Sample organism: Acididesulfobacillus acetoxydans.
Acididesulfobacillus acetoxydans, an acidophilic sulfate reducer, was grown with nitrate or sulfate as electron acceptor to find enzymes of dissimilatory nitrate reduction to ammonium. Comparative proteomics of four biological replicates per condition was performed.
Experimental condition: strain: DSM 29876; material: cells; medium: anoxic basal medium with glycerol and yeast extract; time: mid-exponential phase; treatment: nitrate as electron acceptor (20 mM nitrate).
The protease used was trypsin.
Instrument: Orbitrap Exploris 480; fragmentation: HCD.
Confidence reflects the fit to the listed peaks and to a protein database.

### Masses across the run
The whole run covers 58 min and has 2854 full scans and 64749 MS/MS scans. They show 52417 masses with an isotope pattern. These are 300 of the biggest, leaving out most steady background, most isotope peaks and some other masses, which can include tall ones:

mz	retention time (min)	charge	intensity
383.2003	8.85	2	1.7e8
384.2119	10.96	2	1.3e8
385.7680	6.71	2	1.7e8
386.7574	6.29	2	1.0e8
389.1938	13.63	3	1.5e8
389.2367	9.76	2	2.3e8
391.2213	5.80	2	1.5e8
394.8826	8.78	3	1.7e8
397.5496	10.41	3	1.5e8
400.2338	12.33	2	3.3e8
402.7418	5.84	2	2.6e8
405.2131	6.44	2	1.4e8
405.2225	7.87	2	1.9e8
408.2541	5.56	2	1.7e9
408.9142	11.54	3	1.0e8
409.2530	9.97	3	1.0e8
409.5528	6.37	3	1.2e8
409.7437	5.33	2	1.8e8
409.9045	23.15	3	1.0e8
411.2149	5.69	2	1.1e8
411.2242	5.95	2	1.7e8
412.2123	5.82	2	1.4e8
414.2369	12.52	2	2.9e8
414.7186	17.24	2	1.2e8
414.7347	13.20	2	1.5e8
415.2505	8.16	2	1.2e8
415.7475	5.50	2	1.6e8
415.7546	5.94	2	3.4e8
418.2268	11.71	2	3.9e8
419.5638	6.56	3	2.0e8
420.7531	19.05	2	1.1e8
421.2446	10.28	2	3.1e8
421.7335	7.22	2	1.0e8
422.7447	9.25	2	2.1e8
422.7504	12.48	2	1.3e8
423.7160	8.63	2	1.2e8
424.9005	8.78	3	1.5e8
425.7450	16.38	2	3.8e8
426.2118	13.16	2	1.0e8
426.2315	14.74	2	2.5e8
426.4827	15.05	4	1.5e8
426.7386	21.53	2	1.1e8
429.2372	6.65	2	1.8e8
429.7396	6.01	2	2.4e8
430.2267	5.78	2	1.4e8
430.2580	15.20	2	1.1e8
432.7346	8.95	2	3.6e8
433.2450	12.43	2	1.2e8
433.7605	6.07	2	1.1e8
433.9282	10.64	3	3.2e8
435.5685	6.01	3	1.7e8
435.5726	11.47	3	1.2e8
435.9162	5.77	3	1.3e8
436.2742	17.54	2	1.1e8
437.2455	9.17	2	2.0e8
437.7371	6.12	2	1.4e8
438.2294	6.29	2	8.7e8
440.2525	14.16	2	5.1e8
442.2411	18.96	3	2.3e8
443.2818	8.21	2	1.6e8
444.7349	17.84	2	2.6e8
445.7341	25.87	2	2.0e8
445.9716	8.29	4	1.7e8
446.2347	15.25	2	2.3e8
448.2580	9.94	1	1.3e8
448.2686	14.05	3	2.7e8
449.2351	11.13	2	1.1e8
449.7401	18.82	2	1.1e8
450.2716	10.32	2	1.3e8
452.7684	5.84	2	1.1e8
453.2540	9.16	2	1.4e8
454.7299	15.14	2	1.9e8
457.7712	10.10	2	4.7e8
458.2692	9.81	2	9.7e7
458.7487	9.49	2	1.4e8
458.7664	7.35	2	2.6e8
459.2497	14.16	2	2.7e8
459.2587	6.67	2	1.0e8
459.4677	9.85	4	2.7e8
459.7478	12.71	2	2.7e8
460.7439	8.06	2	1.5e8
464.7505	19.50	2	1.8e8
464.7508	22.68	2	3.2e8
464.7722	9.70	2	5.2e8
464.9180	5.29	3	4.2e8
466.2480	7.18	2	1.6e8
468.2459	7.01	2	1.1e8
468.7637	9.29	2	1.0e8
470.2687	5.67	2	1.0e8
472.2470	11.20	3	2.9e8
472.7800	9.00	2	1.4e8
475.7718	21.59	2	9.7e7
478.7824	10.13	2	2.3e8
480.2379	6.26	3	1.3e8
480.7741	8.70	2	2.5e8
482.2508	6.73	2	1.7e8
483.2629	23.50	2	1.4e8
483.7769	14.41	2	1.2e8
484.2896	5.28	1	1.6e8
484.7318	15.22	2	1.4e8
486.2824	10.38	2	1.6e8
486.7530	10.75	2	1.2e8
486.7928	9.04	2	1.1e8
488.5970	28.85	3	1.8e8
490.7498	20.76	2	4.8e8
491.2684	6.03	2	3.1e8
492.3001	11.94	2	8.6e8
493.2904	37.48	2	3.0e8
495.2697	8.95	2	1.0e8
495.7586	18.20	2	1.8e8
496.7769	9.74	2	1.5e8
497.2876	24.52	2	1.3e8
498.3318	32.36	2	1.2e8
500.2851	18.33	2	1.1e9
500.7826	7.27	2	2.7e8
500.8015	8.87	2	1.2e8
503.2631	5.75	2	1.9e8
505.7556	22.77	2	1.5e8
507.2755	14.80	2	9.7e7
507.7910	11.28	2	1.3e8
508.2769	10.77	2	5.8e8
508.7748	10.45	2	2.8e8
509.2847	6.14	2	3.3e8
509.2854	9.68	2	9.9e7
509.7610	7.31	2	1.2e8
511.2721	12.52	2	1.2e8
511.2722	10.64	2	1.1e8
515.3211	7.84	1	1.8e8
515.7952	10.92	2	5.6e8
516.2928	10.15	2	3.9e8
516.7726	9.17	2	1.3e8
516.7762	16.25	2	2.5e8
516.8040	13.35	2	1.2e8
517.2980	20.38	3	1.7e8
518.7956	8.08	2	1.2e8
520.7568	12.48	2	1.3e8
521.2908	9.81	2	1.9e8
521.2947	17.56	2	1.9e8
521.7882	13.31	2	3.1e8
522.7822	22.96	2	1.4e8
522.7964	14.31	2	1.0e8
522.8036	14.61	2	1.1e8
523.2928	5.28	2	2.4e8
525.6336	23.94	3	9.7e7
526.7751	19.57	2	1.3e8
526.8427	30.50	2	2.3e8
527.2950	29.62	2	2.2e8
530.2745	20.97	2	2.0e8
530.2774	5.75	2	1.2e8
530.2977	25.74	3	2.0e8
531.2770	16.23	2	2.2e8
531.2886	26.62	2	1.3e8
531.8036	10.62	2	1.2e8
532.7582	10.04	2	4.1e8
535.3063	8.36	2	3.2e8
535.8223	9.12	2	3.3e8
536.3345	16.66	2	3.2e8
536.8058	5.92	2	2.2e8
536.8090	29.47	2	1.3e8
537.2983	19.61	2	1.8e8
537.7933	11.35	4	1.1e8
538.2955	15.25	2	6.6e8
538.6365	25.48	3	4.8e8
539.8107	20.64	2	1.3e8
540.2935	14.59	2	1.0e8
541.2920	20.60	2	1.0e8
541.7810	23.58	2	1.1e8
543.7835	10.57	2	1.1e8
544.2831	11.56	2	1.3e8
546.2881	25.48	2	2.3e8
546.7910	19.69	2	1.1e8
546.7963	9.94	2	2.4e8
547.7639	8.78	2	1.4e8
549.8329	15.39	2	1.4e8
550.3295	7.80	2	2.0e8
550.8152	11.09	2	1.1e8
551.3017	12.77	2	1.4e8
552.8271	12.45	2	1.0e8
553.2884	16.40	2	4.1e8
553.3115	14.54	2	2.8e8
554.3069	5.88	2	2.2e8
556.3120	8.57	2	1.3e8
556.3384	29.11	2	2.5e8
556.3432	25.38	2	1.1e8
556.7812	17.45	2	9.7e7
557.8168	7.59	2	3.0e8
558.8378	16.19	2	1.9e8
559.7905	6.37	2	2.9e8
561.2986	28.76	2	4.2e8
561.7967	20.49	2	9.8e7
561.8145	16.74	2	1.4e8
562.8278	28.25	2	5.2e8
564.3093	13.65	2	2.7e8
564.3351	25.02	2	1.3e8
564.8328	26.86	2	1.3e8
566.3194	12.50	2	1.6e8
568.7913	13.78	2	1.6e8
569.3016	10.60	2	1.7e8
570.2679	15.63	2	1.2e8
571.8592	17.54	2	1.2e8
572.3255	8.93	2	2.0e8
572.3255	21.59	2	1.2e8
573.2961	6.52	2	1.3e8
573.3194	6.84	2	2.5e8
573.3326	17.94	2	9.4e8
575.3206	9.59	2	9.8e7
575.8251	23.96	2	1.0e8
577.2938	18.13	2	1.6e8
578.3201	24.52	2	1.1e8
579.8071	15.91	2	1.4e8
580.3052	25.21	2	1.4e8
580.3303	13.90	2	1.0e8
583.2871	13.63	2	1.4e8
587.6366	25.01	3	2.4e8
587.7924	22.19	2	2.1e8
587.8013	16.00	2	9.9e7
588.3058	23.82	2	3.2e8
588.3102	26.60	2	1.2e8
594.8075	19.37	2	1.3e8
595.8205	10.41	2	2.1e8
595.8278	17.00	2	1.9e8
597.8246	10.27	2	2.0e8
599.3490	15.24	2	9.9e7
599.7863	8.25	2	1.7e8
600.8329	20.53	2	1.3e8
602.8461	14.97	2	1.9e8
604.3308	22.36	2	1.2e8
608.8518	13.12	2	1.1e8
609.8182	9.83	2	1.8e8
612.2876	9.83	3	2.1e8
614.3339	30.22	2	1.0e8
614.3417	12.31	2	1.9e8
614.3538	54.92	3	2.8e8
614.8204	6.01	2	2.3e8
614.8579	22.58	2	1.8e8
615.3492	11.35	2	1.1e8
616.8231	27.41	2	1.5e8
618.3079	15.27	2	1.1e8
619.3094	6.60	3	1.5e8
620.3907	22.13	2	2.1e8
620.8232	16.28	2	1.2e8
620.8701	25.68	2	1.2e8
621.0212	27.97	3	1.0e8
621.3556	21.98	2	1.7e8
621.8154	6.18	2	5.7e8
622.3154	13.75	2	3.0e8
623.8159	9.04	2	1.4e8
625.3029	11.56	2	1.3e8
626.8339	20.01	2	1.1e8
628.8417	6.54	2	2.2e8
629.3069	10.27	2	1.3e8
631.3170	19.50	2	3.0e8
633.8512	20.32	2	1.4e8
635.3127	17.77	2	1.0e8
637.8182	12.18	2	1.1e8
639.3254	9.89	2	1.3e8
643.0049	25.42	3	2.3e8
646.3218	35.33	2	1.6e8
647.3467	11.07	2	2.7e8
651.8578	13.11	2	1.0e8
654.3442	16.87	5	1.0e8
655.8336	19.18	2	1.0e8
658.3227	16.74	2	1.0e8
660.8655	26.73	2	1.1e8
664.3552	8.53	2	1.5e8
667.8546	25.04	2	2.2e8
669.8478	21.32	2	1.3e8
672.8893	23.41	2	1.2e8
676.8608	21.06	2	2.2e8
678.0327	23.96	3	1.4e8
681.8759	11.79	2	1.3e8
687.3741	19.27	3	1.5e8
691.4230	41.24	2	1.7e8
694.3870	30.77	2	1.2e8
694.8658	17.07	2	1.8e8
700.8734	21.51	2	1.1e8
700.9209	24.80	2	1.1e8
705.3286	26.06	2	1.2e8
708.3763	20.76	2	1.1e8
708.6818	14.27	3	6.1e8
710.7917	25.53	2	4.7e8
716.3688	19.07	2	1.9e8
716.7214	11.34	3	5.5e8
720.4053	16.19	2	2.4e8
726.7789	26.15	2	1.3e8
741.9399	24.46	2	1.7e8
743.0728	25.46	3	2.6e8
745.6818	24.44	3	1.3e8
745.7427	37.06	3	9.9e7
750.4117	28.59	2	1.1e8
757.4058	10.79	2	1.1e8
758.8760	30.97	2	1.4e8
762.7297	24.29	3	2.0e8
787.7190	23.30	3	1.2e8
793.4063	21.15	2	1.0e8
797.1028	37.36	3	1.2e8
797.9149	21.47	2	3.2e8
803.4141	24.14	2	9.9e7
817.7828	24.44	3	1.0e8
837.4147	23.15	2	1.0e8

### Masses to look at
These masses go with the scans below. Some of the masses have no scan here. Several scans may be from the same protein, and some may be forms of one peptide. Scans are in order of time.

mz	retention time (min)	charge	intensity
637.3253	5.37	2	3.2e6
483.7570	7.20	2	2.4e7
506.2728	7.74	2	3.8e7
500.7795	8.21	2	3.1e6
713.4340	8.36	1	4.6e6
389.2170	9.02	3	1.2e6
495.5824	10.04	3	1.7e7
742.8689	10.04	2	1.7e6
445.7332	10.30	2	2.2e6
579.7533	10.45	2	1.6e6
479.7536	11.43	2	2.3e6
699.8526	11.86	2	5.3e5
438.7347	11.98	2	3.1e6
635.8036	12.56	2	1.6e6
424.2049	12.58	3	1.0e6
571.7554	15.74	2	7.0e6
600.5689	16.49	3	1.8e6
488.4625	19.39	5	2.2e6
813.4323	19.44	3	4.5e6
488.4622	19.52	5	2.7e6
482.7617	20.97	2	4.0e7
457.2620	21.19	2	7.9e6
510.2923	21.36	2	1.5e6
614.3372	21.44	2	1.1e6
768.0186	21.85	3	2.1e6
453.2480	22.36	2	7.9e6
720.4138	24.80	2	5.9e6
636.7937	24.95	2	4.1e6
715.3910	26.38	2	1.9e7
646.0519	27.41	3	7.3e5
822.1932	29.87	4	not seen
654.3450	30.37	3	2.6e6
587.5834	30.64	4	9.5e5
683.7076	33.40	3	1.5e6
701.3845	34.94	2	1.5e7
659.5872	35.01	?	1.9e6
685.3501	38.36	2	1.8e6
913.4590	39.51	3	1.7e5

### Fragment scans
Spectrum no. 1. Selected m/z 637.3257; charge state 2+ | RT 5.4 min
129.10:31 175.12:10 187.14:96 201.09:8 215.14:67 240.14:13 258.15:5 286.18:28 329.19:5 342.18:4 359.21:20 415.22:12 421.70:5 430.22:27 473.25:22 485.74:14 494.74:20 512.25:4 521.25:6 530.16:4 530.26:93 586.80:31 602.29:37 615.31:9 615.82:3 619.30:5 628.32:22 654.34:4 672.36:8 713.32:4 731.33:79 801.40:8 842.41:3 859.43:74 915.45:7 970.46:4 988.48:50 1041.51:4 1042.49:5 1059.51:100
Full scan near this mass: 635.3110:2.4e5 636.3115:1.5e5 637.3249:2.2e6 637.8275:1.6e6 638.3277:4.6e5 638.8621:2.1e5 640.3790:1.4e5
Peak labels:
* 175.12 = y_1
* 359.21 = y_3
* 473.25 = y_4
* 602.29 = y_5
* 731.33 = y_6
* 859.43 = y_7
* 430.22 = y_7++
* 988.48 = y_8
* 494.74 = y_8++
* 1059.51 = y_9
* 530.26 = y_9++
* 586.80 = y_10++
* 215.14 = b_2
* 286.18 = b_3
* 415.22 = b_4
* 672.36 = b_6
* 801.40 = b_7
* 915.45 = b_8
* 342.18 = y_3-NH3
* 713.32 = y_6-H2O
* 842.41 = y_7-NH3
* 421.70 = y_7-NH3++
* 970.46 = y_8-H2O
* 485.74 = y_8-H2O++
* 1041.51 = y_9-H2O
* 1042.49 = y_9-NH3
* 521.25 = y_9-H2O++
* 654.34 = b_6-H2O
* 187.14 = a_2
* 628.32 = precursor-H2O++
* 201.09 = internal AE
* 240.14 = internal EK-H2O
* 258.15 = internal EK
* 329.19 = internal AEK
Call: TLAEKEENPSR 0.99
Protein: Formate C-acetyltransferase (DEACI_0759, A0A8S0W6S0)

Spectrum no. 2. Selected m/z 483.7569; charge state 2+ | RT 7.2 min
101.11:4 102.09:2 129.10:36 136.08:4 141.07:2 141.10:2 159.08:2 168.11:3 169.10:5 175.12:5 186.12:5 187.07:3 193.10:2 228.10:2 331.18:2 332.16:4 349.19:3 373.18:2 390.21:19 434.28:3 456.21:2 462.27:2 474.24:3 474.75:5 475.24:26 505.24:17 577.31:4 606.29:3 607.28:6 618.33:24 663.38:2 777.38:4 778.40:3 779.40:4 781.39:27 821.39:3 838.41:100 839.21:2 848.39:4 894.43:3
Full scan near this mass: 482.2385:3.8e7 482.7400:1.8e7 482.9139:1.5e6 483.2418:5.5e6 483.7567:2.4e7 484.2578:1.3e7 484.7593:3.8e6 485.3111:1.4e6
Peak labels:
* 175.12 = y_1
* 390.21 = y_3
* 505.24 = y_4
* 618.33 = y_5
* 781.39 = y_6
* 838.41 = y_7
* 186.12 = b_2
* 349.19 = b_3
* 462.27 = b_4
* 577.31 = b_5
* 373.18 = y_3-NH3
* 821.39 = y_7-NH3
* 168.11 = b_2-H2O
* 169.10 = b_2-NH3
* 331.18 = b_3-H2O
* 332.16 = b_3-NH3
* 101.11 = a_1
* 434.28 = a_4
* 474.75 = precursor-H2O++
* 475.24 = precursor-NH3++
* 136.08 = Imm-Y
Call: KGYLDQSR 0.99
Protein: UPF0229 protein ABC1477 (DEACI_1901, A0A8S0XWT2)

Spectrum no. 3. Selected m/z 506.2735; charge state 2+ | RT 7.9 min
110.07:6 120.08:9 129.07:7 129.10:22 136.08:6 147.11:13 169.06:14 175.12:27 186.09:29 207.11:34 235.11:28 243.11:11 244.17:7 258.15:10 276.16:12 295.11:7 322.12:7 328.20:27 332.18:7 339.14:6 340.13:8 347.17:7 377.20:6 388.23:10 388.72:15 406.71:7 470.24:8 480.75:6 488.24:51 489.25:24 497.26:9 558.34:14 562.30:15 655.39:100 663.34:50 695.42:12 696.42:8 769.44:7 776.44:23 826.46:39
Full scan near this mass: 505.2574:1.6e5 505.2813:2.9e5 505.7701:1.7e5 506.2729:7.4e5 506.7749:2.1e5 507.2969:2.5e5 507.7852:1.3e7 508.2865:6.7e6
Peak labels:
* 175.12 = y_1
* 388.23 = y_3
* 558.34 = y_5
* 655.39 = y_6
* 328.20 = y_6++
* 769.44 = y_7
* 826.46 = y_8
* 186.09 = b_2
* 243.11 = b_3
* 169.06 = b_2-NH3
* 339.14 = b_4-H2O
* 340.13 = b_4-NH3
* 497.26 = precursor-H2O++
Call: GQGNPGLVNR 0.99
Protein: Aspartyl/glutamyl-tRNA(Asn/Gln) amidotransferase subunit B (gatB, A0A8S0WQ50)

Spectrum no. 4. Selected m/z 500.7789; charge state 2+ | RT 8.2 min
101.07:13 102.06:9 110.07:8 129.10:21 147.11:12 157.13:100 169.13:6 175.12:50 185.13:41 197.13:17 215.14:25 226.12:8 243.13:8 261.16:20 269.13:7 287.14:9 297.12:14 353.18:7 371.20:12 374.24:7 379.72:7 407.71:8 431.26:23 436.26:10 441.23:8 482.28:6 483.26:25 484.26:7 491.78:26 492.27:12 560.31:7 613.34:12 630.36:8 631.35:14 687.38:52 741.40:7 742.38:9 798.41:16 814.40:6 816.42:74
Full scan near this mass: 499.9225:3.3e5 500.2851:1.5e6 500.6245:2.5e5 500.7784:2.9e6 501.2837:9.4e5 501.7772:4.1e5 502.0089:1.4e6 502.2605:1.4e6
Peak labels:
* 147.11 = y_1
* 261.16 = y_2
* 374.24 = y_3
* 431.26 = y_4
* 630.36 = y_6
* 687.38 = y_7
* 816.42 = y_8
* 185.13 = b_2
* 129.10 = y_1-H2O
* 798.41 = y_8-H2O
* 353.18 = b_4-H2O
* 157.13 = a_2
* 215.14 = internal LE-CO
* 243.13 = internal LE
* 101.07 = Imm-Q
* 102.06 = Imm-E
Call: ALEGQAGINK 0.99
Protein: Formate C-acetyltransferase (DEACI_0759, A0A8S0W6S0)

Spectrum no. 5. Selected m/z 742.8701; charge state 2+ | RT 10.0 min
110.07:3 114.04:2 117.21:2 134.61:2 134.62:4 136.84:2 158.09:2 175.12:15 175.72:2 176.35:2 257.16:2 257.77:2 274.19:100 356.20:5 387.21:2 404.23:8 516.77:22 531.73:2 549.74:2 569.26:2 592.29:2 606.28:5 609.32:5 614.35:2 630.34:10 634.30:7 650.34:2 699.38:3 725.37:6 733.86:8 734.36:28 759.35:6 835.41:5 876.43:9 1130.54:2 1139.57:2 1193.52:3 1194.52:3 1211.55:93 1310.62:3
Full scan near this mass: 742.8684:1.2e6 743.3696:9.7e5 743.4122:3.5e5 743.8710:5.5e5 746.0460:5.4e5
Peak labels:
* 175.12 = y_1
* 274.19 = y_2
* 876.43 = y_7
* 516.77 = y_8++
* 609.32 = b_5
* 835.41 = b_7
* 1211.55 = b_10
* 606.28 = b_10++
* 1310.62 = b_11
* 158.09 = y_1-NH3
* 257.16 = y_2-NH3
* 634.30 = y_10-NH3++
* 592.29 = b_5-NH3
* 1194.52 = b_10-NH3
* 733.86 = precursor-H2O++
* 734.36 = precursor-NH3++
* 110.07 = Imm-H
Call: ISHDRPEFNDVR 0.90
Protein: UPF0229 protein ABC1477 (DEACI_1901, A0A8S0XWT2)

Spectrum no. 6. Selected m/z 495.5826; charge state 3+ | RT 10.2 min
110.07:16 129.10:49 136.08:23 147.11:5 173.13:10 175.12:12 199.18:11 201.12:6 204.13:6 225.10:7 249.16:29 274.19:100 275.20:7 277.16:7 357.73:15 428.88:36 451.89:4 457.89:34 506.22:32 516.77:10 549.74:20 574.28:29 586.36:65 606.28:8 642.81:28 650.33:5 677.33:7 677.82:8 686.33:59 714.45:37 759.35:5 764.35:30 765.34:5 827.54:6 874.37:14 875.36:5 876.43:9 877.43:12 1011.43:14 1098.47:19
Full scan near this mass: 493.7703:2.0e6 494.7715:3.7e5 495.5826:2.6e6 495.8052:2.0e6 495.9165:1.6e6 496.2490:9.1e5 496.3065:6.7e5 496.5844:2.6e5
Same neutral mass as scan 5, in a different charge state and at about the same time. Recurring here: that scan's b_10++, y_1, y_2, y_7 and y_8++.
Peak labels:
* 175.12 = y_1
* 274.19 = y_2
* 650.33 = y_5
* 876.43 = y_7
* 516.77 = y_8++
* 574.28 = y_9++
* 642.81 = y_10++
* 428.88 = y_10+++
* 686.33 = y_11++
* 457.89 = y_11+++
* 201.12 = b_2
* 606.28 = b_10++
* 677.33 = y_11-H2O++
* 677.82 = y_11-NH3++
* 173.13 = a_2
* 110.07 = Imm-H
Call: ISHDRPEFNDVR 0.99
Protein: UPF0229 protein ABC1477 (DEACI_1901, A0A8S0XWT2)

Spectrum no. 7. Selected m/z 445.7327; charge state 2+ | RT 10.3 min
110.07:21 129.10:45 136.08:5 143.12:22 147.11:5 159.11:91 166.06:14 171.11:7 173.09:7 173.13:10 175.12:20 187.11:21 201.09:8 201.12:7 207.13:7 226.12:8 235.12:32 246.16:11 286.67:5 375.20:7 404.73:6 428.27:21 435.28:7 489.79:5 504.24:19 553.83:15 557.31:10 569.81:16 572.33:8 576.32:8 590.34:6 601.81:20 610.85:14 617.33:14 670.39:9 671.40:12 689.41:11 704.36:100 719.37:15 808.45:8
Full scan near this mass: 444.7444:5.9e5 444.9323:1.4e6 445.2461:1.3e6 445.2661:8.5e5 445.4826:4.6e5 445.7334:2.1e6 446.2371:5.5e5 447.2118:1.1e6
Peak labels:
* 175.12 = y_1
* 246.16 = y_2
* 375.20 = y_3
* 504.24 = y_4
* 617.33 = y_5
* 704.36 = y_6
* 187.11 = b_2
* 159.11 = a_2
* 173.09 = internal EA-CO
* 173.13 = internal SL-CO
* 201.09 = internal EA
* 201.12 = internal SL
Call: SVSLEEAR 0.90
Protein: Formate C-acetyltransferase (DEACI_0759, A0A8S0W6S0)

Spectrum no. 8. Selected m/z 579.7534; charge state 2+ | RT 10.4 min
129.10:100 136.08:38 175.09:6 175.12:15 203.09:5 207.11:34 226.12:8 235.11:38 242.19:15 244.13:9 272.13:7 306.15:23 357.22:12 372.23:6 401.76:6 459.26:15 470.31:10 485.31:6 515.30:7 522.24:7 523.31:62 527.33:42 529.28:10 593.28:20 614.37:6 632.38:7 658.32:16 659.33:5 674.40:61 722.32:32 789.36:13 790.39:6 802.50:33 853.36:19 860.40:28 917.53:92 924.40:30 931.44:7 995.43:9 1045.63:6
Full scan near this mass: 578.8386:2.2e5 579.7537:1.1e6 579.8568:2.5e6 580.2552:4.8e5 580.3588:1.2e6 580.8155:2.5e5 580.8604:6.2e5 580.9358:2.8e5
Peak labels:
* 175.12 = y_1
* 522.24 = y_4
* 593.28 = y_5
* 722.32 = y_6
* 853.36 = y_7
* 924.40 = y_8
* 995.43 = y_9
* 235.11 = b_2
* 306.15 = b_3
* 529.28 = y_5-CH4SO
* 658.32 = y_6-CH4SO
* 789.36 = y_7-CH4SO
* 860.40 = y_8-CH4SO
* 207.11 = a_2
* 136.08 = Imm-Y
Call: YAAMEAEM[Oxidation]AR 0.99
Protein: Formiminotransferase-cyclodeaminase protein (DEACI_0866, A0A8S0WLW6)
Probable second peptide in the scan: IKDKFGPVVR (2+), giving b_2 242.19, b_3 357.22, y_4 470.31, b_4 485.31, y_5 527.33, b_5 632.38, y_6 674.40, y_7 802.50, y_8 917.53, y_9 1045.63

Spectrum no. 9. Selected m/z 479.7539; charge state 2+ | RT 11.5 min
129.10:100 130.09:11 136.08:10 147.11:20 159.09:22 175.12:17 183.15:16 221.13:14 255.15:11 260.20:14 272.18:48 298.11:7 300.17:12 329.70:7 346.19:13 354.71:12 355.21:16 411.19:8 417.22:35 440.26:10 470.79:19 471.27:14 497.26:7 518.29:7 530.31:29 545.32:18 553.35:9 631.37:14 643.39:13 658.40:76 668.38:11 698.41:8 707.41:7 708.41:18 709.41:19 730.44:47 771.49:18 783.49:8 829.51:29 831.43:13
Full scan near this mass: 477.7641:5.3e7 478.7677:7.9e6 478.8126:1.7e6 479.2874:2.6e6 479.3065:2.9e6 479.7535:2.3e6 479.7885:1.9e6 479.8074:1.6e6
Peak labels:
* 175.12 = y_1
* 346.19 = y_3
* 417.22 = y_4
* 530.31 = y_5
* 643.39 = y_6
* 298.11 = b_3-H2O
* 411.19 = b_4-H2O
Call: EGELLAGNR 0.99
Protein: Formate C-acetyltransferase (DEACI_0759, A0A8S0W6S0)

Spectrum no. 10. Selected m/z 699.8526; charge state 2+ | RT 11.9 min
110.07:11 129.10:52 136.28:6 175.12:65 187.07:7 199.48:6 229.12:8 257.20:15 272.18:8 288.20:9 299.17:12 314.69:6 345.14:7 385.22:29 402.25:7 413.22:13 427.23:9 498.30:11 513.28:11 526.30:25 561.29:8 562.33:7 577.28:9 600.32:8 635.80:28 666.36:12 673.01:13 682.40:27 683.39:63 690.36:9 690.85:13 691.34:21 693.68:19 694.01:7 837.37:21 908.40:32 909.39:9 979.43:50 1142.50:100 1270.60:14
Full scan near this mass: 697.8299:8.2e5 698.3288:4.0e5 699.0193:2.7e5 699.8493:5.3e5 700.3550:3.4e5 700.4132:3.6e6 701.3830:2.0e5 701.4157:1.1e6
Peak labels:
* 175.12 = y_1
* 577.28 = y_5
* 837.37 = y_7
* 908.40 = y_8
* 979.43 = y_9
* 1142.50 = y_10
* 1270.60 = y_11
* 635.80 = y_11++
* 257.20 = b_2
* 562.33 = b_5
* 345.14 = y_6-NH3++
* 402.25 = b_3-H2O
* 690.85 = precursor-H2O++
* 691.34 = precursor-NH3++
Call: KKYAAMEAEMAR 0.99
Protein: Formiminotransferase-cyclodeaminase protein (DEACI_0866, A0A8S0WLW6)

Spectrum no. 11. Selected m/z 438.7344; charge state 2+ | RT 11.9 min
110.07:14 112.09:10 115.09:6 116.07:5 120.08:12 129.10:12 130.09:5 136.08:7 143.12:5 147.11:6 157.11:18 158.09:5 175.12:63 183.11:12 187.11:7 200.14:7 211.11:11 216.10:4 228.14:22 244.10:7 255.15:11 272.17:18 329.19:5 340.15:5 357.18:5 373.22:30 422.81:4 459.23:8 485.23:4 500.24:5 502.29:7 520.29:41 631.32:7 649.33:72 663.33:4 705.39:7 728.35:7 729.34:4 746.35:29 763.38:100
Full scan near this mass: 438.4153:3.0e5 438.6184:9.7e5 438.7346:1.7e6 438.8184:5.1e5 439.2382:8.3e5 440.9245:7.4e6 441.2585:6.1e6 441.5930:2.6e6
Peak labels:
* 175.12 = y_1
* 272.17 = y_2
* 373.22 = y_3
* 520.29 = y_4
* 649.33 = y_5
* 763.38 = y_6
* 228.14 = b_2
* 357.18 = b_3
* 157.11 = y_1-H2O
* 158.09 = y_1-NH3
* 255.15 = y_2-NH3
* 502.29 = y_4-H2O
* 631.32 = y_5-H2O
* 746.35 = y_6-NH3
* 211.11 = b_2-NH3
* 340.15 = b_3-NH3
* 200.14 = a_2
* 216.10 = internal NE-CO
* 244.10 = internal NE
* 112.09 = Imm-R-NH3
* 120.08 = Imm-F
Call: INEFTPR 0.99
Protein: Formate C-acetyltransferase (DEACI_0759, A0A8S0W6S0)

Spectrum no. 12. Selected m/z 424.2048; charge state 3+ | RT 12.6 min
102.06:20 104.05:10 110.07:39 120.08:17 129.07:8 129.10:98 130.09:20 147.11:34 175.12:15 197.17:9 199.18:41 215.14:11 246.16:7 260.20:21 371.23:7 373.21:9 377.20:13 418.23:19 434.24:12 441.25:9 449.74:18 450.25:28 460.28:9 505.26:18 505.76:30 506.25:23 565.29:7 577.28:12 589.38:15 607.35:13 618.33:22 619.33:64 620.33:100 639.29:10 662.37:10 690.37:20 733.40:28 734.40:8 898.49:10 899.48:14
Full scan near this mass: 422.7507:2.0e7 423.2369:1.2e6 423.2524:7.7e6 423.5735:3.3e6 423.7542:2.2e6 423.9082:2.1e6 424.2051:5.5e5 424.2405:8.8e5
Relative to scan 10, the neutral mass is about 128.10 Da lighter. The peaks in common include that scan's y_1 and y_5. Shifted by that mass: that scan's b_5 to 434.24 (b_4 here).
Peak labels:
* 175.12 = y_1
* 246.16 = y_2
* 377.20 = y_3
* 506.25 = y_4
* 577.28 = y_5
* 434.24 = b_4
* 565.29 = b_5
* 102.06 = Imm-E
* 104.05 = Imm-M
Call: KYAAMEAEMAR 0.90
Protein: Formiminotransferase-cyclodeaminase protein (DEACI_0866, A0A8S0WLW6)
Probable second peptide in the scan: KIEPGHFAEIK (3+), giving y_1 147.11, y_2 260.20, b_3 371.23, y_4 460.28, b_6 662.37, y_8 898.49

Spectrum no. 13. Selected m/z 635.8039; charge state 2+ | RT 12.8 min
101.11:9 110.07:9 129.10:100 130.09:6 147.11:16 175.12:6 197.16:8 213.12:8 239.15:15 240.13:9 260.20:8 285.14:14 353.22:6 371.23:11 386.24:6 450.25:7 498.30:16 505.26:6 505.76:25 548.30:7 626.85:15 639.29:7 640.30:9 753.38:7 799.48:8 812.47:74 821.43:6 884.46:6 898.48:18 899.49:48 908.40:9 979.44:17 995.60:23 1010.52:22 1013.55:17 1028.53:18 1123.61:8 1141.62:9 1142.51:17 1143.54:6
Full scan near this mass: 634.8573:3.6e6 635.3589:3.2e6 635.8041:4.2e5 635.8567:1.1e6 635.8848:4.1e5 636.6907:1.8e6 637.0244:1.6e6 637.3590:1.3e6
Compared with scan 10, this peptide measures about 128.10 Da lighter. Shared peaks include scan 10's y_1, y_8, y_9 and y_10.
Peak labels:
* 175.12 = y_1
* 908.40 = y_8
* 979.44 = y_9
* 1142.51 = y_10
* 101.11 = a_1
Call: KYAAMEAEMAR 0.90
Protein: Formiminotransferase-cyclodeaminase protein (DEACI_0866, A0A8S0WLW6)

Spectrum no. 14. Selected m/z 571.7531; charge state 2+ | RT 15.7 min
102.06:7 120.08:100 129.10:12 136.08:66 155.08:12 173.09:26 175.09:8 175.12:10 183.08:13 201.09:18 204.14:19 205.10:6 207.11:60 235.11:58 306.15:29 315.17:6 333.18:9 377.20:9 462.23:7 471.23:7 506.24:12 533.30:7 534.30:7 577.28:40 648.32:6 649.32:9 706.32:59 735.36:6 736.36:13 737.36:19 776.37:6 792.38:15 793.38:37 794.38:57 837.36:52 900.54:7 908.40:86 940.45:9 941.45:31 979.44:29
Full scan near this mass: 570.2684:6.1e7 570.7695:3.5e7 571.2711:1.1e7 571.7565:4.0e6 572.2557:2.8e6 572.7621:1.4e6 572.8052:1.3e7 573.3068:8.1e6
Compared with scan 8, the neutral mass is about 16.00 Da lighter. Recurring here: that scan's b_2, b_3 and y_1. Moved by the same mass: that scan's y_4 to 506.24, y_5 to 577.28, y_6 to 706.32, y_7 to 837.36, y_8 to 908.40.
Peak labels:
* 175.12 = y_1
* 377.20 = y_3
* 506.24 = y_4
* 577.28 = y_5
* 706.32 = y_6
* 837.36 = y_7
* 908.40 = y_8
* 979.44 = y_9
* 235.11 = b_2
* 306.15 = b_3
* 207.11 = a_2
* 102.06 = Imm-E
* 136.08 = Imm-Y
Call: YAAMEAEMAR 0.99
Protein: Formiminotransferase-cyclodeaminase protein (DEACI_0866, A0A8S0WLW6)
Probable second peptide in the scan: EAFGSDSLEGK (2+), giving b_2 201.09, y_2 204.14, y_3 333.18, y_6 648.32, y_7 735.36, y_8 792.38

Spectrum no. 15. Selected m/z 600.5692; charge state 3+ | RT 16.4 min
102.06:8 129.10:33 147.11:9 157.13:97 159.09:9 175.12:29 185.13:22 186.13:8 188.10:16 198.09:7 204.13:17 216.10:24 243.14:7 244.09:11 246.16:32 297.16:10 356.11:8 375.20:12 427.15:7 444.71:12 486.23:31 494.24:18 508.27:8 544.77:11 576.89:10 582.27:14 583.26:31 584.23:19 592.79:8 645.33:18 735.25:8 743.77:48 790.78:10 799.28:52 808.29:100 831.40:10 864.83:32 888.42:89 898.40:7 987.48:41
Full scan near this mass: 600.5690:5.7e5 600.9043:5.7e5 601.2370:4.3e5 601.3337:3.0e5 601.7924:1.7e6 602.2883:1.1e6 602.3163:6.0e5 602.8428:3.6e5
Peak labels: none
Call: none found

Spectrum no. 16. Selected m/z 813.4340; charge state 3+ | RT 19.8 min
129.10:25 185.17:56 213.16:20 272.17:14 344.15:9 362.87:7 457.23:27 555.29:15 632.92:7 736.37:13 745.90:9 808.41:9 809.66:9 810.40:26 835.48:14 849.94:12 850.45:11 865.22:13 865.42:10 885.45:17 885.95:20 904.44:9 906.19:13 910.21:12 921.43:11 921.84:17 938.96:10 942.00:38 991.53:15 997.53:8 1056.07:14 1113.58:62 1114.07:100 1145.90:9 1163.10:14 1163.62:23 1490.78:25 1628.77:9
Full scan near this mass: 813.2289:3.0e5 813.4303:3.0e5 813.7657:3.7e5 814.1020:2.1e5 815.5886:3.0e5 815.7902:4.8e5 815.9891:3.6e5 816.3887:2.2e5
Peak labels:
* 835.48 = y_7
* 1490.78 = y_13
* 745.90 = y_13++
* 849.94 = y_15++
* 885.45 = y_16++
* 942.00 = y_17++
* 991.53 = y_18++
* 1056.07 = y_19++
* 1113.58 = y_20++
* 1163.10 = y_21++
* 213.16 = b_2
* 457.23 = b_4
* 129.10 = y_1-H2O
* 736.37 = b_14-NH3++
* 185.17 = a_2
* 344.15 = internal VDE
* 885.95 = y_16++ M+1
Call: IVDEVLAAHPQSVEDFRAGKEK 0.90
Protein: Aspartyl/glutamyl-tRNA(Asn/Gln) amidotransferase subunit B (gatB, A0A8S0WQ50)

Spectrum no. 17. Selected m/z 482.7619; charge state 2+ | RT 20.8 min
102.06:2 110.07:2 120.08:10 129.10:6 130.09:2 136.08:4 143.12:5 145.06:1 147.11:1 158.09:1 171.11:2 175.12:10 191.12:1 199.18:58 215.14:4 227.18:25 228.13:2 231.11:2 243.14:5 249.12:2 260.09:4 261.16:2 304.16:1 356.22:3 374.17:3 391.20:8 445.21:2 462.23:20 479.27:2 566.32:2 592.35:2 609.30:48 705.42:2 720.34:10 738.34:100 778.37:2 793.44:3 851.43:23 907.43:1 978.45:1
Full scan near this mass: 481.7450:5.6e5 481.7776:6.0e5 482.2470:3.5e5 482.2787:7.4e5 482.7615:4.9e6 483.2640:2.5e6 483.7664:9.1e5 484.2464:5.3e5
Peak labels:
* 175.12 = y_1
* 304.16 = y_2
* 391.20 = y_3
* 462.23 = y_4
* 609.30 = y_5
* 738.34 = y_6
* 851.43 = y_7
* 227.18 = b_2
* 356.22 = b_3
* 158.09 = y_1-NH3
* 374.17 = y_3-NH3
* 445.21 = y_4-NH3
* 720.34 = y_6-H2O
* 199.18 = a_2
* 215.14 = internal LE-CO
* 243.14 = internal LE
* 102.06 = Imm-E
* 120.08 = Imm-F
Call: LLEFASER 0.99
Protein: Formiminotransferase-cyclodeaminase protein (DEACI_0866, A0A8S0WLW6)

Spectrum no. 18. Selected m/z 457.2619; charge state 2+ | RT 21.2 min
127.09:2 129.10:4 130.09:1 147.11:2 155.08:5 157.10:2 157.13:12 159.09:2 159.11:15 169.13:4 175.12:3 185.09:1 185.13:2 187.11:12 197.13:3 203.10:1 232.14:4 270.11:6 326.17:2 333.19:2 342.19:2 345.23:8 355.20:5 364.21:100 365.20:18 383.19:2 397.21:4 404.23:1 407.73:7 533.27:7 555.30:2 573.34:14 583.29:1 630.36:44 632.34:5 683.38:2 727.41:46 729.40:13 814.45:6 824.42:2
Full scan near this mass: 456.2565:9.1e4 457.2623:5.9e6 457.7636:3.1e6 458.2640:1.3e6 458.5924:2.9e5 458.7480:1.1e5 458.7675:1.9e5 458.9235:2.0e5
Peak labels:
* 175.12 = y_1
* 232.14 = y_2
* 345.23 = y_3
* 573.34 = y_5
* 630.36 = y_6
* 727.41 = y_7
* 364.21 = y_7++
* 814.45 = y_8
* 407.73 = y_8++
* 187.11 = b_2
* 355.20 = y_7-H2O++
* 159.11 = a_2
* 127.09 = internal PG-CO
* 155.08 = internal PG
* 157.10 = internal SP-CO
* 185.09 = internal SP
* 270.11 = internal PGD
* 383.19 = internal PGDI
Call: VSPGDILGR 0.99
Protein: UPF0229 protein ABC1477 (DEACI_1901, A0A8S0XWT2)

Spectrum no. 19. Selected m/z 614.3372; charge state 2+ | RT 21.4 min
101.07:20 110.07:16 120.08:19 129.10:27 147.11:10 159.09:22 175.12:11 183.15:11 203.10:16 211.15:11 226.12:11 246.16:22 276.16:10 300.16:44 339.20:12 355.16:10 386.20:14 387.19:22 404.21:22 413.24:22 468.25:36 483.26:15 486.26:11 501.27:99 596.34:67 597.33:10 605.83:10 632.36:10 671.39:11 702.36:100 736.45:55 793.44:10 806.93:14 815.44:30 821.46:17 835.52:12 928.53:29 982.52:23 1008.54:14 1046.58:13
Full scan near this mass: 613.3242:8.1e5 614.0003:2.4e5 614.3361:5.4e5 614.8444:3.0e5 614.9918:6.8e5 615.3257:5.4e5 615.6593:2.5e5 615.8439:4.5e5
Peak labels:
* 175.12 = y_1
* 246.16 = y_2
* 702.36 = y_7
* 815.44 = y_8
* 928.53 = y_9
* 300.16 = b_3
* 413.24 = b_4
* 982.52 = b_10
* 605.83 = precursor-NH3++
Call: DAILLPNTSGAR 0.90
Protein: Thiazole synthase (thiG, A0A8S0WFF9)

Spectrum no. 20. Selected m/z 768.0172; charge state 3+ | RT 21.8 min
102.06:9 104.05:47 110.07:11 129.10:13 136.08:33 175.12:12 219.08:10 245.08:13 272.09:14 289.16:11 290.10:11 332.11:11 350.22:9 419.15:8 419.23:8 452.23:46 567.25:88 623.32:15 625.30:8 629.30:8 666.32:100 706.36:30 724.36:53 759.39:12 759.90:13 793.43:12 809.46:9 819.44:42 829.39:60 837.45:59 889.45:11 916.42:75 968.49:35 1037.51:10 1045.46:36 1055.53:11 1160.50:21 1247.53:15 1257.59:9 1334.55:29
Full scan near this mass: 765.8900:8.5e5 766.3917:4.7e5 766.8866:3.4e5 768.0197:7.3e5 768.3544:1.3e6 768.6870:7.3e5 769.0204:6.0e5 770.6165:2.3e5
Peak labels:
* 175.12 = y_1
* 289.16 = y_2
* 452.23 = y_3
* 567.25 = y_4
* 666.32 = y_5
* 829.39 = y_6
* 916.42 = y_7
* 1045.46 = y_8
* 1160.50 = y_9
* 1247.53 = y_10
* 1334.55 = y_11
* 350.22 = b_3
* 623.32 = b_6
* 724.36 = b_7
* 837.45 = b_8
* 419.23 = b_8++
* 968.49 = b_9
* 1055.53 = b_10
* 1257.59 = b_12
* 629.30 = b_12++
* 706.36 = b_7-H2O
* 819.44 = b_8-H2O
* 1037.51 = b_10-H2O
* 219.08 = internal MS
* 245.08 = internal DE
* 272.09 = internal SSD-H2O
* 290.10 = internal SSD
* 332.11 = internal SDE
* 419.15 = internal SSDE
* 102.06 = Imm-E
* 104.05 = Imm-M
* 110.07 = Imm-H
* 136.08 = Imm-Y
Call: LVHSGETIMSSDESYVDYNR 0.99
Protein: Aspartyl/glutamyl-tRNA(Asn/Gln) amidotransferase subunit B (gatB, A0A8S0WQ50)

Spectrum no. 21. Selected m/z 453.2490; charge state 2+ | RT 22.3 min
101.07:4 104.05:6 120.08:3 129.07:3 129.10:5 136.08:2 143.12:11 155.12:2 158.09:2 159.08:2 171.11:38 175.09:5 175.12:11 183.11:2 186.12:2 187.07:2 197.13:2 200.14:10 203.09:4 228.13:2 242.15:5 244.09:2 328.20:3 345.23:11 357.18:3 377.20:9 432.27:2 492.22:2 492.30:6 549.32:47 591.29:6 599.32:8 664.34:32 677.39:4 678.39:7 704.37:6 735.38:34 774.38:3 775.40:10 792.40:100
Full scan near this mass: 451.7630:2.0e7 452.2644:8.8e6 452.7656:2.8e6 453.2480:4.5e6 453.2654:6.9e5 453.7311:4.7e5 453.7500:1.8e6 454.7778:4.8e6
Peak labels:
* 175.12 = y_1
* 345.23 = y_3
* 492.30 = y_4
* 549.32 = y_5
* 664.34 = y_6
* 735.38 = y_7
* 792.40 = y_8
* 171.11 = b_2
* 242.15 = b_3
* 357.18 = b_4
* 158.09 = y_1-NH3
* 328.20 = y_3-NH3
* 143.12 = a_2
* 101.07 = internal GA-CO
* 129.07 = internal GA
* 159.08 = internal AD-CO
* 187.07 = internal AD
* 244.09 = internal GAD
* 120.08 = Imm-F
Call: LGADGFGIR 0.99
Protein: Aspartyl/glutamyl-tRNA(Asn/Gln) amidotransferase subunit B (gatB, A0A8S0WQ50)

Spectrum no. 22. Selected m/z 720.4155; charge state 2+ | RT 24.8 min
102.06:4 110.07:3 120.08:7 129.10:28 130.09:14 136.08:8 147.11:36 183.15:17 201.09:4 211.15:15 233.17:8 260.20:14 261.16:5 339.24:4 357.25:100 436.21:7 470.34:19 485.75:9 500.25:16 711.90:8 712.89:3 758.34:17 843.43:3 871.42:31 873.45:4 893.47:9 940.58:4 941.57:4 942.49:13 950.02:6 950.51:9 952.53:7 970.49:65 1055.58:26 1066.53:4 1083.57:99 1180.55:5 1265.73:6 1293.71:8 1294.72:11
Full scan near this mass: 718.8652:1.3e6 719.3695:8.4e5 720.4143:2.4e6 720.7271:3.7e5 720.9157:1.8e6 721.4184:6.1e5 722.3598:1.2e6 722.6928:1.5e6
Peak labels:
* 147.11 = y_1
* 260.20 = y_2
* 357.25 = y_3
* 470.34 = y_4
* 940.58 = y_8
* 500.25 = b_4
* 758.34 = b_6
* 871.42 = b_7
* 436.21 = b_7++
* 970.49 = b_8
* 485.75 = b_8++
* 1083.57 = b_9
* 1293.71 = b_11
* 129.10 = y_1-H2O
* 130.09 = y_1-NH3
* 339.24 = y_3-H2O
* 843.43 = a_7
* 942.49 = a_8
* 1055.58 = a_9
* 711.90 = precursor-NH3++
* 183.15 = internal LP-CO
* 211.15 = internal LP
* 102.06 = Imm-E
* 1294.72 = b_11 M+1
Call: RVEDEELVLPLK 0.99
Protein: PSP1 C-terminal domain protein (DEACI_0501, A0A8S0XUY7)

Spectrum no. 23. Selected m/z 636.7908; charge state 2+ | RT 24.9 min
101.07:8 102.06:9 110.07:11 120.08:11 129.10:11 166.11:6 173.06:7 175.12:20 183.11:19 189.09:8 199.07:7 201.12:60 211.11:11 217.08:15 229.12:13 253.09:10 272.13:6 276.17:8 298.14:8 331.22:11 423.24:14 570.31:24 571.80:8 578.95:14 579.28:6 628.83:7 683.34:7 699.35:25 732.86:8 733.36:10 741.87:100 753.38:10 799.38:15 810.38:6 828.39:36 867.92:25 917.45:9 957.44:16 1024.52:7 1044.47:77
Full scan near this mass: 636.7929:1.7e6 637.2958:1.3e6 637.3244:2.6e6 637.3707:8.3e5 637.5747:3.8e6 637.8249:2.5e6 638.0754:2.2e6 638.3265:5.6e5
Peak labels:
* 175.12 = y_1
* 276.17 = y_2
* 423.24 = y_3
* 570.31 = y_4
* 699.35 = y_5
* 828.39 = y_6
* 957.44 = y_7
* 1044.47 = y_8
* 229.12 = b_2
* 810.38 = y_6-H2O
* 211.11 = b_2-H2O
* 298.14 = b_3-H2O
* 102.06 = a_1
* 201.12 = a_2
* 189.09 = internal SE-CO
* 199.07 = internal SE-H2O
* 217.08 = internal SE
* 120.08 = Imm-F
Call: EVSEEEFFTR 0.90
Protein: UPF0229 protein ABC1477 (DEACI_1901, A0A8S0XWT2)

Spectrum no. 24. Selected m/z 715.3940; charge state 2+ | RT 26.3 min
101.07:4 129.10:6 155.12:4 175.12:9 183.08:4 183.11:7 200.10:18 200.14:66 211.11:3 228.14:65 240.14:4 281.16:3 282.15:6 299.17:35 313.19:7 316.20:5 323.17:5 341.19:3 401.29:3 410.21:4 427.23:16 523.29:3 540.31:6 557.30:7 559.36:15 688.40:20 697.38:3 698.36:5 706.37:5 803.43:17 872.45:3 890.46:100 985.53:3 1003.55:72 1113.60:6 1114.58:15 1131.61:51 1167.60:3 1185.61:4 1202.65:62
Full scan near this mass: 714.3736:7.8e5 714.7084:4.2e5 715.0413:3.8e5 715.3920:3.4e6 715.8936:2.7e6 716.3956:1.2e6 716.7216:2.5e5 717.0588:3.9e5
Peak labels:
* 175.12 = y_1
* 401.29 = y_3
* 559.36 = y_5
* 688.40 = y_6
* 803.43 = y_7
* 890.46 = y_8
* 1003.55 = y_9
* 1131.61 = y_10
* 1202.65 = y_11
* 228.14 = b_2
* 299.17 = b_3
* 427.23 = b_4
* 540.31 = b_5
* 872.45 = y_8-H2O
* 985.53 = y_9-H2O
* 1113.60 = y_10-H2O
* 1114.58 = y_10-NH3
* 557.30 = y_10-H2O++
* 1185.61 = y_11-NH3
* 211.11 = b_2-NH3
* 281.16 = b_3-H2O
* 282.15 = b_3-NH3
* 410.21 = b_4-NH3
* 523.29 = b_5-NH3
* 200.14 = a_2
* 200.10 = internal AQ
* 313.19 = internal LAQ
* 101.07 = Imm-Q
Call: NLAQISDEGTLLR 0.99
Protein: Aspartyl/glutamyl-tRNA(Asn/Gln) amidotransferase subunit B (gatB, A0A8S0WQ50)

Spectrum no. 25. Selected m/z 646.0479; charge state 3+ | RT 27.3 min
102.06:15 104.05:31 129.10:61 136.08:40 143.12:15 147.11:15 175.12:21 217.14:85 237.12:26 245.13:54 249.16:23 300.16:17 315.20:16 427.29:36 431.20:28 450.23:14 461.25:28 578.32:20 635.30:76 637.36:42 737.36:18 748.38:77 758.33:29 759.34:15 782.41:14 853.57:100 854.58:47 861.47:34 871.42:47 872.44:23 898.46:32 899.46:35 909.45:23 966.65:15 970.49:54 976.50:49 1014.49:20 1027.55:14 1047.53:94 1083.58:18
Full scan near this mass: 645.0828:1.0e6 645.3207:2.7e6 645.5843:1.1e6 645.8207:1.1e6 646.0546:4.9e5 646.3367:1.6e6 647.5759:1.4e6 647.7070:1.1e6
Against scan 22, this peptide measures about 496.31 Da heavier. Shared peaks include scan 22's b_6, b_7, b_8 and b_9. Moved by the same mass: that scan's y_3 to 853.57 (y_7 here), y_4 to 966.65 (y_8 here).
Peak labels:
* 175.12 = y_1
* 853.57 = y_7
* 427.29 = y_7++
* 966.65 = y_8
* 758.33 = b_6
* 871.42 = b_7
* 970.49 = b_8
* 1083.58 = b_9
* 102.06 = Imm-E
Call: RVEDEELVLPLKQVIR 0.90
Protein: PSP1 C-terminal domain protein (DEACI_0501, A0A8S0XUY7)

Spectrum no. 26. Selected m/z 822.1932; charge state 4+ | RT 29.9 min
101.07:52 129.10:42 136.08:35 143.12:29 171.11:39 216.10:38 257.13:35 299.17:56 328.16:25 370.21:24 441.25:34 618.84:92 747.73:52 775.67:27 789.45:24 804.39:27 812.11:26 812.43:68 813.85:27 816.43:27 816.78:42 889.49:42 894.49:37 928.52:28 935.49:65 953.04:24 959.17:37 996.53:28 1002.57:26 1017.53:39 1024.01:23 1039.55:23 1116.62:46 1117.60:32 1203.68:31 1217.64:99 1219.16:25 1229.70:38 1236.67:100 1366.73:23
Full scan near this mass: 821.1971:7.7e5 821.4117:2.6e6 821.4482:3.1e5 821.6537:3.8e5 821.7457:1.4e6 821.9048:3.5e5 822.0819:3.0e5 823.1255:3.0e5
Peak labels:
* 928.52 = y_8
* 1203.68 = y_11
* 1366.73 = y_12
* 1217.64 = y_22++
* 996.53 = y_29+++
* 171.11 = b_2
* 299.17 = b_3
* 129.10 = y_1-H2O
* 143.12 = a_2
* 257.13 = internal AGGA
* 370.21 = internal QLAG
* 441.25 = internal PQKS
* 101.07 = Imm-Q
* 136.08 = Imm-Y
Call: AVQLAGGAAIPQKSADQAEIYGFASALRPEQK 0.60; else another sequence or form 0.40
Protein: Protein FdrA (DEACI_1599, A0A8S0XB95), if the peptide is right
Probable second peptide in the scan: KGDFLGATVQVIPHITNEIKER (3+), giving b_9 889.49, y_8 1002.57, b_11 1116.62, b_12 1229.70

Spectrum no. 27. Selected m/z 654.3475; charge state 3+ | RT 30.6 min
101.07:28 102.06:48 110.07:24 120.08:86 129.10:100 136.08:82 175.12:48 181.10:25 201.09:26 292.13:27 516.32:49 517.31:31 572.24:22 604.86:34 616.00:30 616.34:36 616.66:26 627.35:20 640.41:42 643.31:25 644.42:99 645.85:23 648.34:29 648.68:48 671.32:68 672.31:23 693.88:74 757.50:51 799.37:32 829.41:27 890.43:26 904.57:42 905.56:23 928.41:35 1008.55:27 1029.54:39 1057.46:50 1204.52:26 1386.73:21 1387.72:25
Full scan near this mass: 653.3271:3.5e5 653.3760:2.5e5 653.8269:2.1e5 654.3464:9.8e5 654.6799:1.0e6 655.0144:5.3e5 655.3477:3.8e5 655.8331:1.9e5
Peak labels:
* 175.12 = y_1
* 516.32 = y_4
* 644.42 = y_5
* 757.50 = y_6
* 904.57 = y_7
* 517.31 = y_8++
* 572.24 = b_5
* 671.32 = b_6
* 799.37 = b_7
* 928.41 = b_8
* 1057.46 = b_9
* 1204.52 = b_10
* 648.34 = precursor-H2O+++
* 648.68 = precursor-NH3+++
* 101.07 = Imm-Q
* 102.06 = Imm-E
* 120.08 = Imm-F
Call: DRENGVQEEFIKEVLR 0.99
Protein: Formate C-acetyltransferase (DEACI_0759, A0A8S0W6S0)

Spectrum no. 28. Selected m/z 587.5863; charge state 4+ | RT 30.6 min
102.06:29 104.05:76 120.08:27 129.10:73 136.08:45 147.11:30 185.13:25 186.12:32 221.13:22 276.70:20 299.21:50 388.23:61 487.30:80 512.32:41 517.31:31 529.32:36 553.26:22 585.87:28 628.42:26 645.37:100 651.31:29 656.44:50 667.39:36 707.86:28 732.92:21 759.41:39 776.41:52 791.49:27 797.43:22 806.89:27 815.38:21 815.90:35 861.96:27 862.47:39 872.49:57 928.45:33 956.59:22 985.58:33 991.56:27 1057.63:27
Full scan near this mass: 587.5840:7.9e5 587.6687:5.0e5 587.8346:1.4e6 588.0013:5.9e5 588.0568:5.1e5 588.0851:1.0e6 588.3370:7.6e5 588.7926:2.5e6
Peak labels:
* 147.11 = y_1
* 656.44 = y_6
* 956.59 = y_9
* 1057.63 = y_10
* 529.32 = y_10++
* 585.87 = y_11++
* 667.39 = y_12++
* 732.92 = y_13++
* 797.43 = y_14++
* 861.96 = y_15++
* 299.21 = b_3
* 512.32 = b_5
* 129.10 = y_1-H2O
* 102.06 = Imm-E
* 104.05 = Imm-M
* 136.08 = Imm-Y
Call: IGKNVLEEMYLTGKDPSLIVK 0.99
Protein: Aspartyl/glutamyl-tRNA(Asn/Gln) amidotransferase subunit B (gatB, A0A8S0WQ50)
Probable second peptide in the scan: KYQPEIILMGATAIGR (3+), giving y_5 517.31, y_7 645.37, b_6 759.41, y_8 776.41, b_7 872.49, b_8 985.58

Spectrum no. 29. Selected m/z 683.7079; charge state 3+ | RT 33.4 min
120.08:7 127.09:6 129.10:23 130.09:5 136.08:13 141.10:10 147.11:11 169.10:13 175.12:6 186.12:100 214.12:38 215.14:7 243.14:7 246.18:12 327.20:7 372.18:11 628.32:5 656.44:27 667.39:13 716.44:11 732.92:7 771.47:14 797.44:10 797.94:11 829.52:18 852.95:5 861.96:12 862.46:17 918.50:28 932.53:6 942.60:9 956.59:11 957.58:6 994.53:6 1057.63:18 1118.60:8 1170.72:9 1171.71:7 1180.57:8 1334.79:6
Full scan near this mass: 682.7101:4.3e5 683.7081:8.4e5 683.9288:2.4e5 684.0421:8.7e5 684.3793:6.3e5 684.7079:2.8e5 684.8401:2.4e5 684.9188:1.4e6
Against scan 28, the neutral mass is about 298.21 Da lighter. The peaks in common include scan 28's y_1, y_6, y_9, y_10, y_12++, y_13++, y_14++ and y_15++.
Peak labels:
* 147.11 = y_1
* 246.18 = y_2
* 656.44 = y_6
* 771.47 = y_7
* 956.59 = y_9
* 1057.63 = y_10
* 1170.72 = y_11
* 667.39 = y_12++
* 732.92 = y_13++
* 797.44 = y_14++
* 861.96 = y_15++
* 918.50 = y_16++
* 214.12 = b_2
* 327.20 = b_3
* 129.10 = y_1-H2O
* 130.09 = y_1-NH3
* 852.95 = y_15-H2O++
* 186.12 = a_2
* 215.14 = internal LT
* 243.14 = internal LE
* 372.18 = internal LEE
* 136.08 = Imm-Y
* 797.94 = y_14++ M+1
* 862.46 = y_15++ M+1
Call: NVLEEMYLTGKDPSLIVK 0.99
Protein: Aspartyl/glutamyl-tRNA(Asn/Gln) amidotransferase subunit B (gatB, A0A8S0WQ50)

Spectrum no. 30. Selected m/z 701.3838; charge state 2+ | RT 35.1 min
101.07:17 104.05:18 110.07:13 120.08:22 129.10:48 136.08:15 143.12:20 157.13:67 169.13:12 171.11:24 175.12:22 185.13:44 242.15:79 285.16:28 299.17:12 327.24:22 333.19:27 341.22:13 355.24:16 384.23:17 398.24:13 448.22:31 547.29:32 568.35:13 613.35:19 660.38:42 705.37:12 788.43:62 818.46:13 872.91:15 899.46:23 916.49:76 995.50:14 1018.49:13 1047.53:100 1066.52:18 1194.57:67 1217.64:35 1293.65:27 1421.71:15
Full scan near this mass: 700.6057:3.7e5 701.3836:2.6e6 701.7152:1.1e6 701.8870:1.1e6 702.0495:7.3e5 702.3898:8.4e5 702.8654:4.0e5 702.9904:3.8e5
Peak labels:
* 175.12 = y_1
* 333.19 = y_3
* 448.22 = y_4
* 547.29 = y_5
* 660.38 = y_6
* 788.43 = y_7
* 916.49 = y_8
* 1047.53 = y_9
* 1217.64 = y_11
* 185.13 = b_2
* 242.15 = b_3
* 355.24 = b_4
* 899.46 = y_8-NH3
* 157.13 = a_2
* 327.24 = a_4
* 143.12 = internal LG-CO
* 171.11 = internal LG
* 341.22 = internal QLV
* 101.07 = Imm-Q
* 104.05 = Imm-M
Call: ALGLMQQLVDASR 0.99
Protein: UPF0229 protein ABC1477 (DEACI_1901, A0A8S0XWT2)
Probable second peptide in the scan: LAGGVAVIQVGAATETEMKEK (3+), giving b_4 299.17, b_5 398.24, b_7 568.35, y_9 1066.52, y_11 1194.57, y_12 1293.65

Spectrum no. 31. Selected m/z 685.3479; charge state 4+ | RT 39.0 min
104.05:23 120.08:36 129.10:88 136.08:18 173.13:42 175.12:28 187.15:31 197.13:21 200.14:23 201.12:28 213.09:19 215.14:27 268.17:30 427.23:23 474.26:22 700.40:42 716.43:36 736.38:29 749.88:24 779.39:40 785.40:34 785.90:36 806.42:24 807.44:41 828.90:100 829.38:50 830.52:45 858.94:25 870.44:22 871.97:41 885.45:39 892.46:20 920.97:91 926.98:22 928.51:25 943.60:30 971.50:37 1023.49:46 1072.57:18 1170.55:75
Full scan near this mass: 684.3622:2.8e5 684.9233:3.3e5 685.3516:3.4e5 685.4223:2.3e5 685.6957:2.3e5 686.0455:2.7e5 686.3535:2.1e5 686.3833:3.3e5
Peak labels:
* 474.26 = y_4
* 736.38 = y_13++
* 892.46 = b_9
* 1023.49 = b_10
* 129.10 = y_1-H2O
* 971.50 = y_17-H2O++
* 201.12 = a_2
* 104.05 = Imm-M
Call: DLHEAVGGIMMLDGIEALRQDPETK 0.60; else another sequence or form 0.40
Protein: Protein FdrA (DEACI_1599, A0A8S0XB95), if the peptide is right

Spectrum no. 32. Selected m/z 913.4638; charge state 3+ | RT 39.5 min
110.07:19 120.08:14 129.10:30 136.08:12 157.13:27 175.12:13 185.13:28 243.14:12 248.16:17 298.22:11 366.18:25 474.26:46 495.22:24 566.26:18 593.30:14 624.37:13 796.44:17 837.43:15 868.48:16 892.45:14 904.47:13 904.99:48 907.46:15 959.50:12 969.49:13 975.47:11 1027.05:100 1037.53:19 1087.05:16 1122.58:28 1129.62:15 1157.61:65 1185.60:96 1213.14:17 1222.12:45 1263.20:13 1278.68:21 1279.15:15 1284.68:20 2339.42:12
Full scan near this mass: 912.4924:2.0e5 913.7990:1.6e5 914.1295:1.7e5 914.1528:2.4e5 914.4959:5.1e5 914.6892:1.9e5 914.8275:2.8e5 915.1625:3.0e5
Peak labels:
* 248.16 = y_2
* 474.26 = y_4
* 1037.53 = y_19++
* 1087.05 = y_20++
* 1122.58 = y_21++
* 837.43 = y_23+++
* 366.18 = b_3
* 495.22 = b_4
* 566.26 = b_5
* 892.45 = b_9
* 129.10 = y_1-H2O
* 907.46 = precursor-H2O+++
* 110.07 = Imm-H
Call: DLHEAVGGIMMLDGIEALRQDPETK 0.90
Protein: Protein FdrA (DEACI_1599, A0A8S0XB95)
Probable second peptide in the scan: ALLEGGFPFPEGLKVPEYPANLPER (3+), giving y_1 175.12, b_2 185.13, b_3 298.22, y_7 796.44, y_8 959.50, y_10 1185.60

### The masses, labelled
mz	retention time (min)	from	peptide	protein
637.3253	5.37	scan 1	TLAEKEENPSR	Formate C-acetyltransferase (A0A8S0W6S0)
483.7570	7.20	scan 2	KGYLDQSR	UPF0229 protein ABC1477 (A0A8S0XWT2)
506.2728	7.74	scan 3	GQGNPGLVNR	gatB
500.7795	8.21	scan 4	ALEGQAGINK	Formate C-acetyltransferase (A0A8S0W6S0)
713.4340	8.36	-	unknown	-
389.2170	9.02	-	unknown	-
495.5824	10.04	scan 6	ISHDRPEFNDVR	UPF0229 protein ABC1477 (A0A8S0XWT2)
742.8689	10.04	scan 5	ISHDRPEFNDVR	UPF0229 protein ABC1477 (A0A8S0XWT2)
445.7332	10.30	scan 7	SVSLEEAR	Formate C-acetyltransferase (A0A8S0W6S0)
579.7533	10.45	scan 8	YAAMEAEM[Oxidation]AR	Formiminotransferase-cyclodeaminase protein (A0A8S0WLW6)
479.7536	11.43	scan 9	EGELLAGNR	Formate C-acetyltransferase (A0A8S0W6S0)
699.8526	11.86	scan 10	KKYAAMEAEMAR	Formiminotransferase-cyclodeaminase protein (A0A8S0WLW6)
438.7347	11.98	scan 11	INEFTPR	Formate C-acetyltransferase (A0A8S0W6S0)
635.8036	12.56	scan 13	KYAAMEAEMAR	Formiminotransferase-cyclodeaminase protein (A0A8S0WLW6)
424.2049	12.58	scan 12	KYAAMEAEMAR	Formiminotransferase-cyclodeaminase protein (A0A8S0WLW6)
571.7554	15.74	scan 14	YAAMEAEMAR	Formiminotransferase-cyclodeaminase protein (A0A8S0WLW6)
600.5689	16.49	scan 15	unknown	-
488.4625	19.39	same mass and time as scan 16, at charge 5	IVDEVLAAHPQSVEDFRAGKEK	gatB
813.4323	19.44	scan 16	IVDEVLAAHPQSVEDFRAGKEK	gatB
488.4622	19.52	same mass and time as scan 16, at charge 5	IVDEVLAAHPQSVEDFRAGKEK	gatB
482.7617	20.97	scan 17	LLEFASER	Formiminotransferase-cyclodeaminase protein (A0A8S0WLW6)
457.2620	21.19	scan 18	VSPGDILGR	UPF0229 protein ABC1477 (A0A8S0XWT2)
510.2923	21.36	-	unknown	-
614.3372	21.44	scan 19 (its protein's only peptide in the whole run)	DAILLPNTSGAR	thiG (rests on one peptide)
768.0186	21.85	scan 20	LVHSGETIMSSDESYVDYNR	gatB
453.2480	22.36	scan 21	LGADGFGIR	gatB
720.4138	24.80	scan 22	RVEDEELVLPLK	PSP1 C-terminal domain protein (A0A8S0XUY7)
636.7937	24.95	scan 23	EVSEEEFFTR	UPF0229 protein ABC1477 (A0A8S0XWT2)
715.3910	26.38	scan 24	NLAQISDEGTLLR	gatB
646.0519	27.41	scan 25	RVEDEELVLPLKQVIR	PSP1 C-terminal domain protein (A0A8S0XUY7)
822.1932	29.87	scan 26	AVQLAGGAAIPQKSADQAEIYGFASALRPEQK (uncertain)	Protein FdrA (A0A8S0XB95), if the peptide is right
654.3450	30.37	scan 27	DRENGVQEEFIKEVLR	Formate C-acetyltransferase (A0A8S0W6S0)
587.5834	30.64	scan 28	IGKNVLEEMYLTGKDPSLIVK	gatB
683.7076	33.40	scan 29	NVLEEMYLTGKDPSLIVK	gatB
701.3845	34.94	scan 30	ALGLMQQLVDASR	UPF0229 protein ABC1477 (A0A8S0XWT2)
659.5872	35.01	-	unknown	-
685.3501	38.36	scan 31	DLHEAVGGIMMLDGIEALRQDPETK (uncertain)	Protein FdrA (A0A8S0XB95), if the peptide is right
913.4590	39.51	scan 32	DLHEAVGGIMMLDGIEALRQDPETK	Protein FdrA (A0A8S0XB95)

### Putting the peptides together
- Scans 1, 4, 7, 9, 11 and 27: 6 peptides of Formate C-acetyltransferase (DEACI_0759, A0A8S0W6S0). These scans cover residues 61-69, 213-223, 284-299, 367-373, 406-413 and 687-696 of its 765 residues.
- Scans 2, 5, 6, 18, 23 and 30: 5 peptides of UPF0229 protein ABC1477 (DEACI_1901, A0A8S0XWT2). These scans cover residues 17-24, 84-92, 145-156, 335-344 and 392-404 of its 452 residues.
- Scans 3, 16, 20, 21, 24, 28 and 29: 7 peptides of Aspartyl/glutamyl-tRNA(Asn/Gln) amidotransferase subunit B (gatB, A0A8S0WQ50). These scans cover residues 134-153, 210-218, 394-414, 417-451 and 466-475 of its 482 residues.
- Scans 8, 10, 12, 13, 14 and 17: 4 peptides of Formiminotransferase-cyclodeaminase protein (DEACI_0866, A0A8S0WLW6). These scans cover residues 49-68 of its 208 residues.
- Scans 22 and 25: 2 peptides of PSP1 C-terminal domain protein (DEACI_0501, A0A8S0XUY7). These scans cover residues 50-65 of its 330 residues.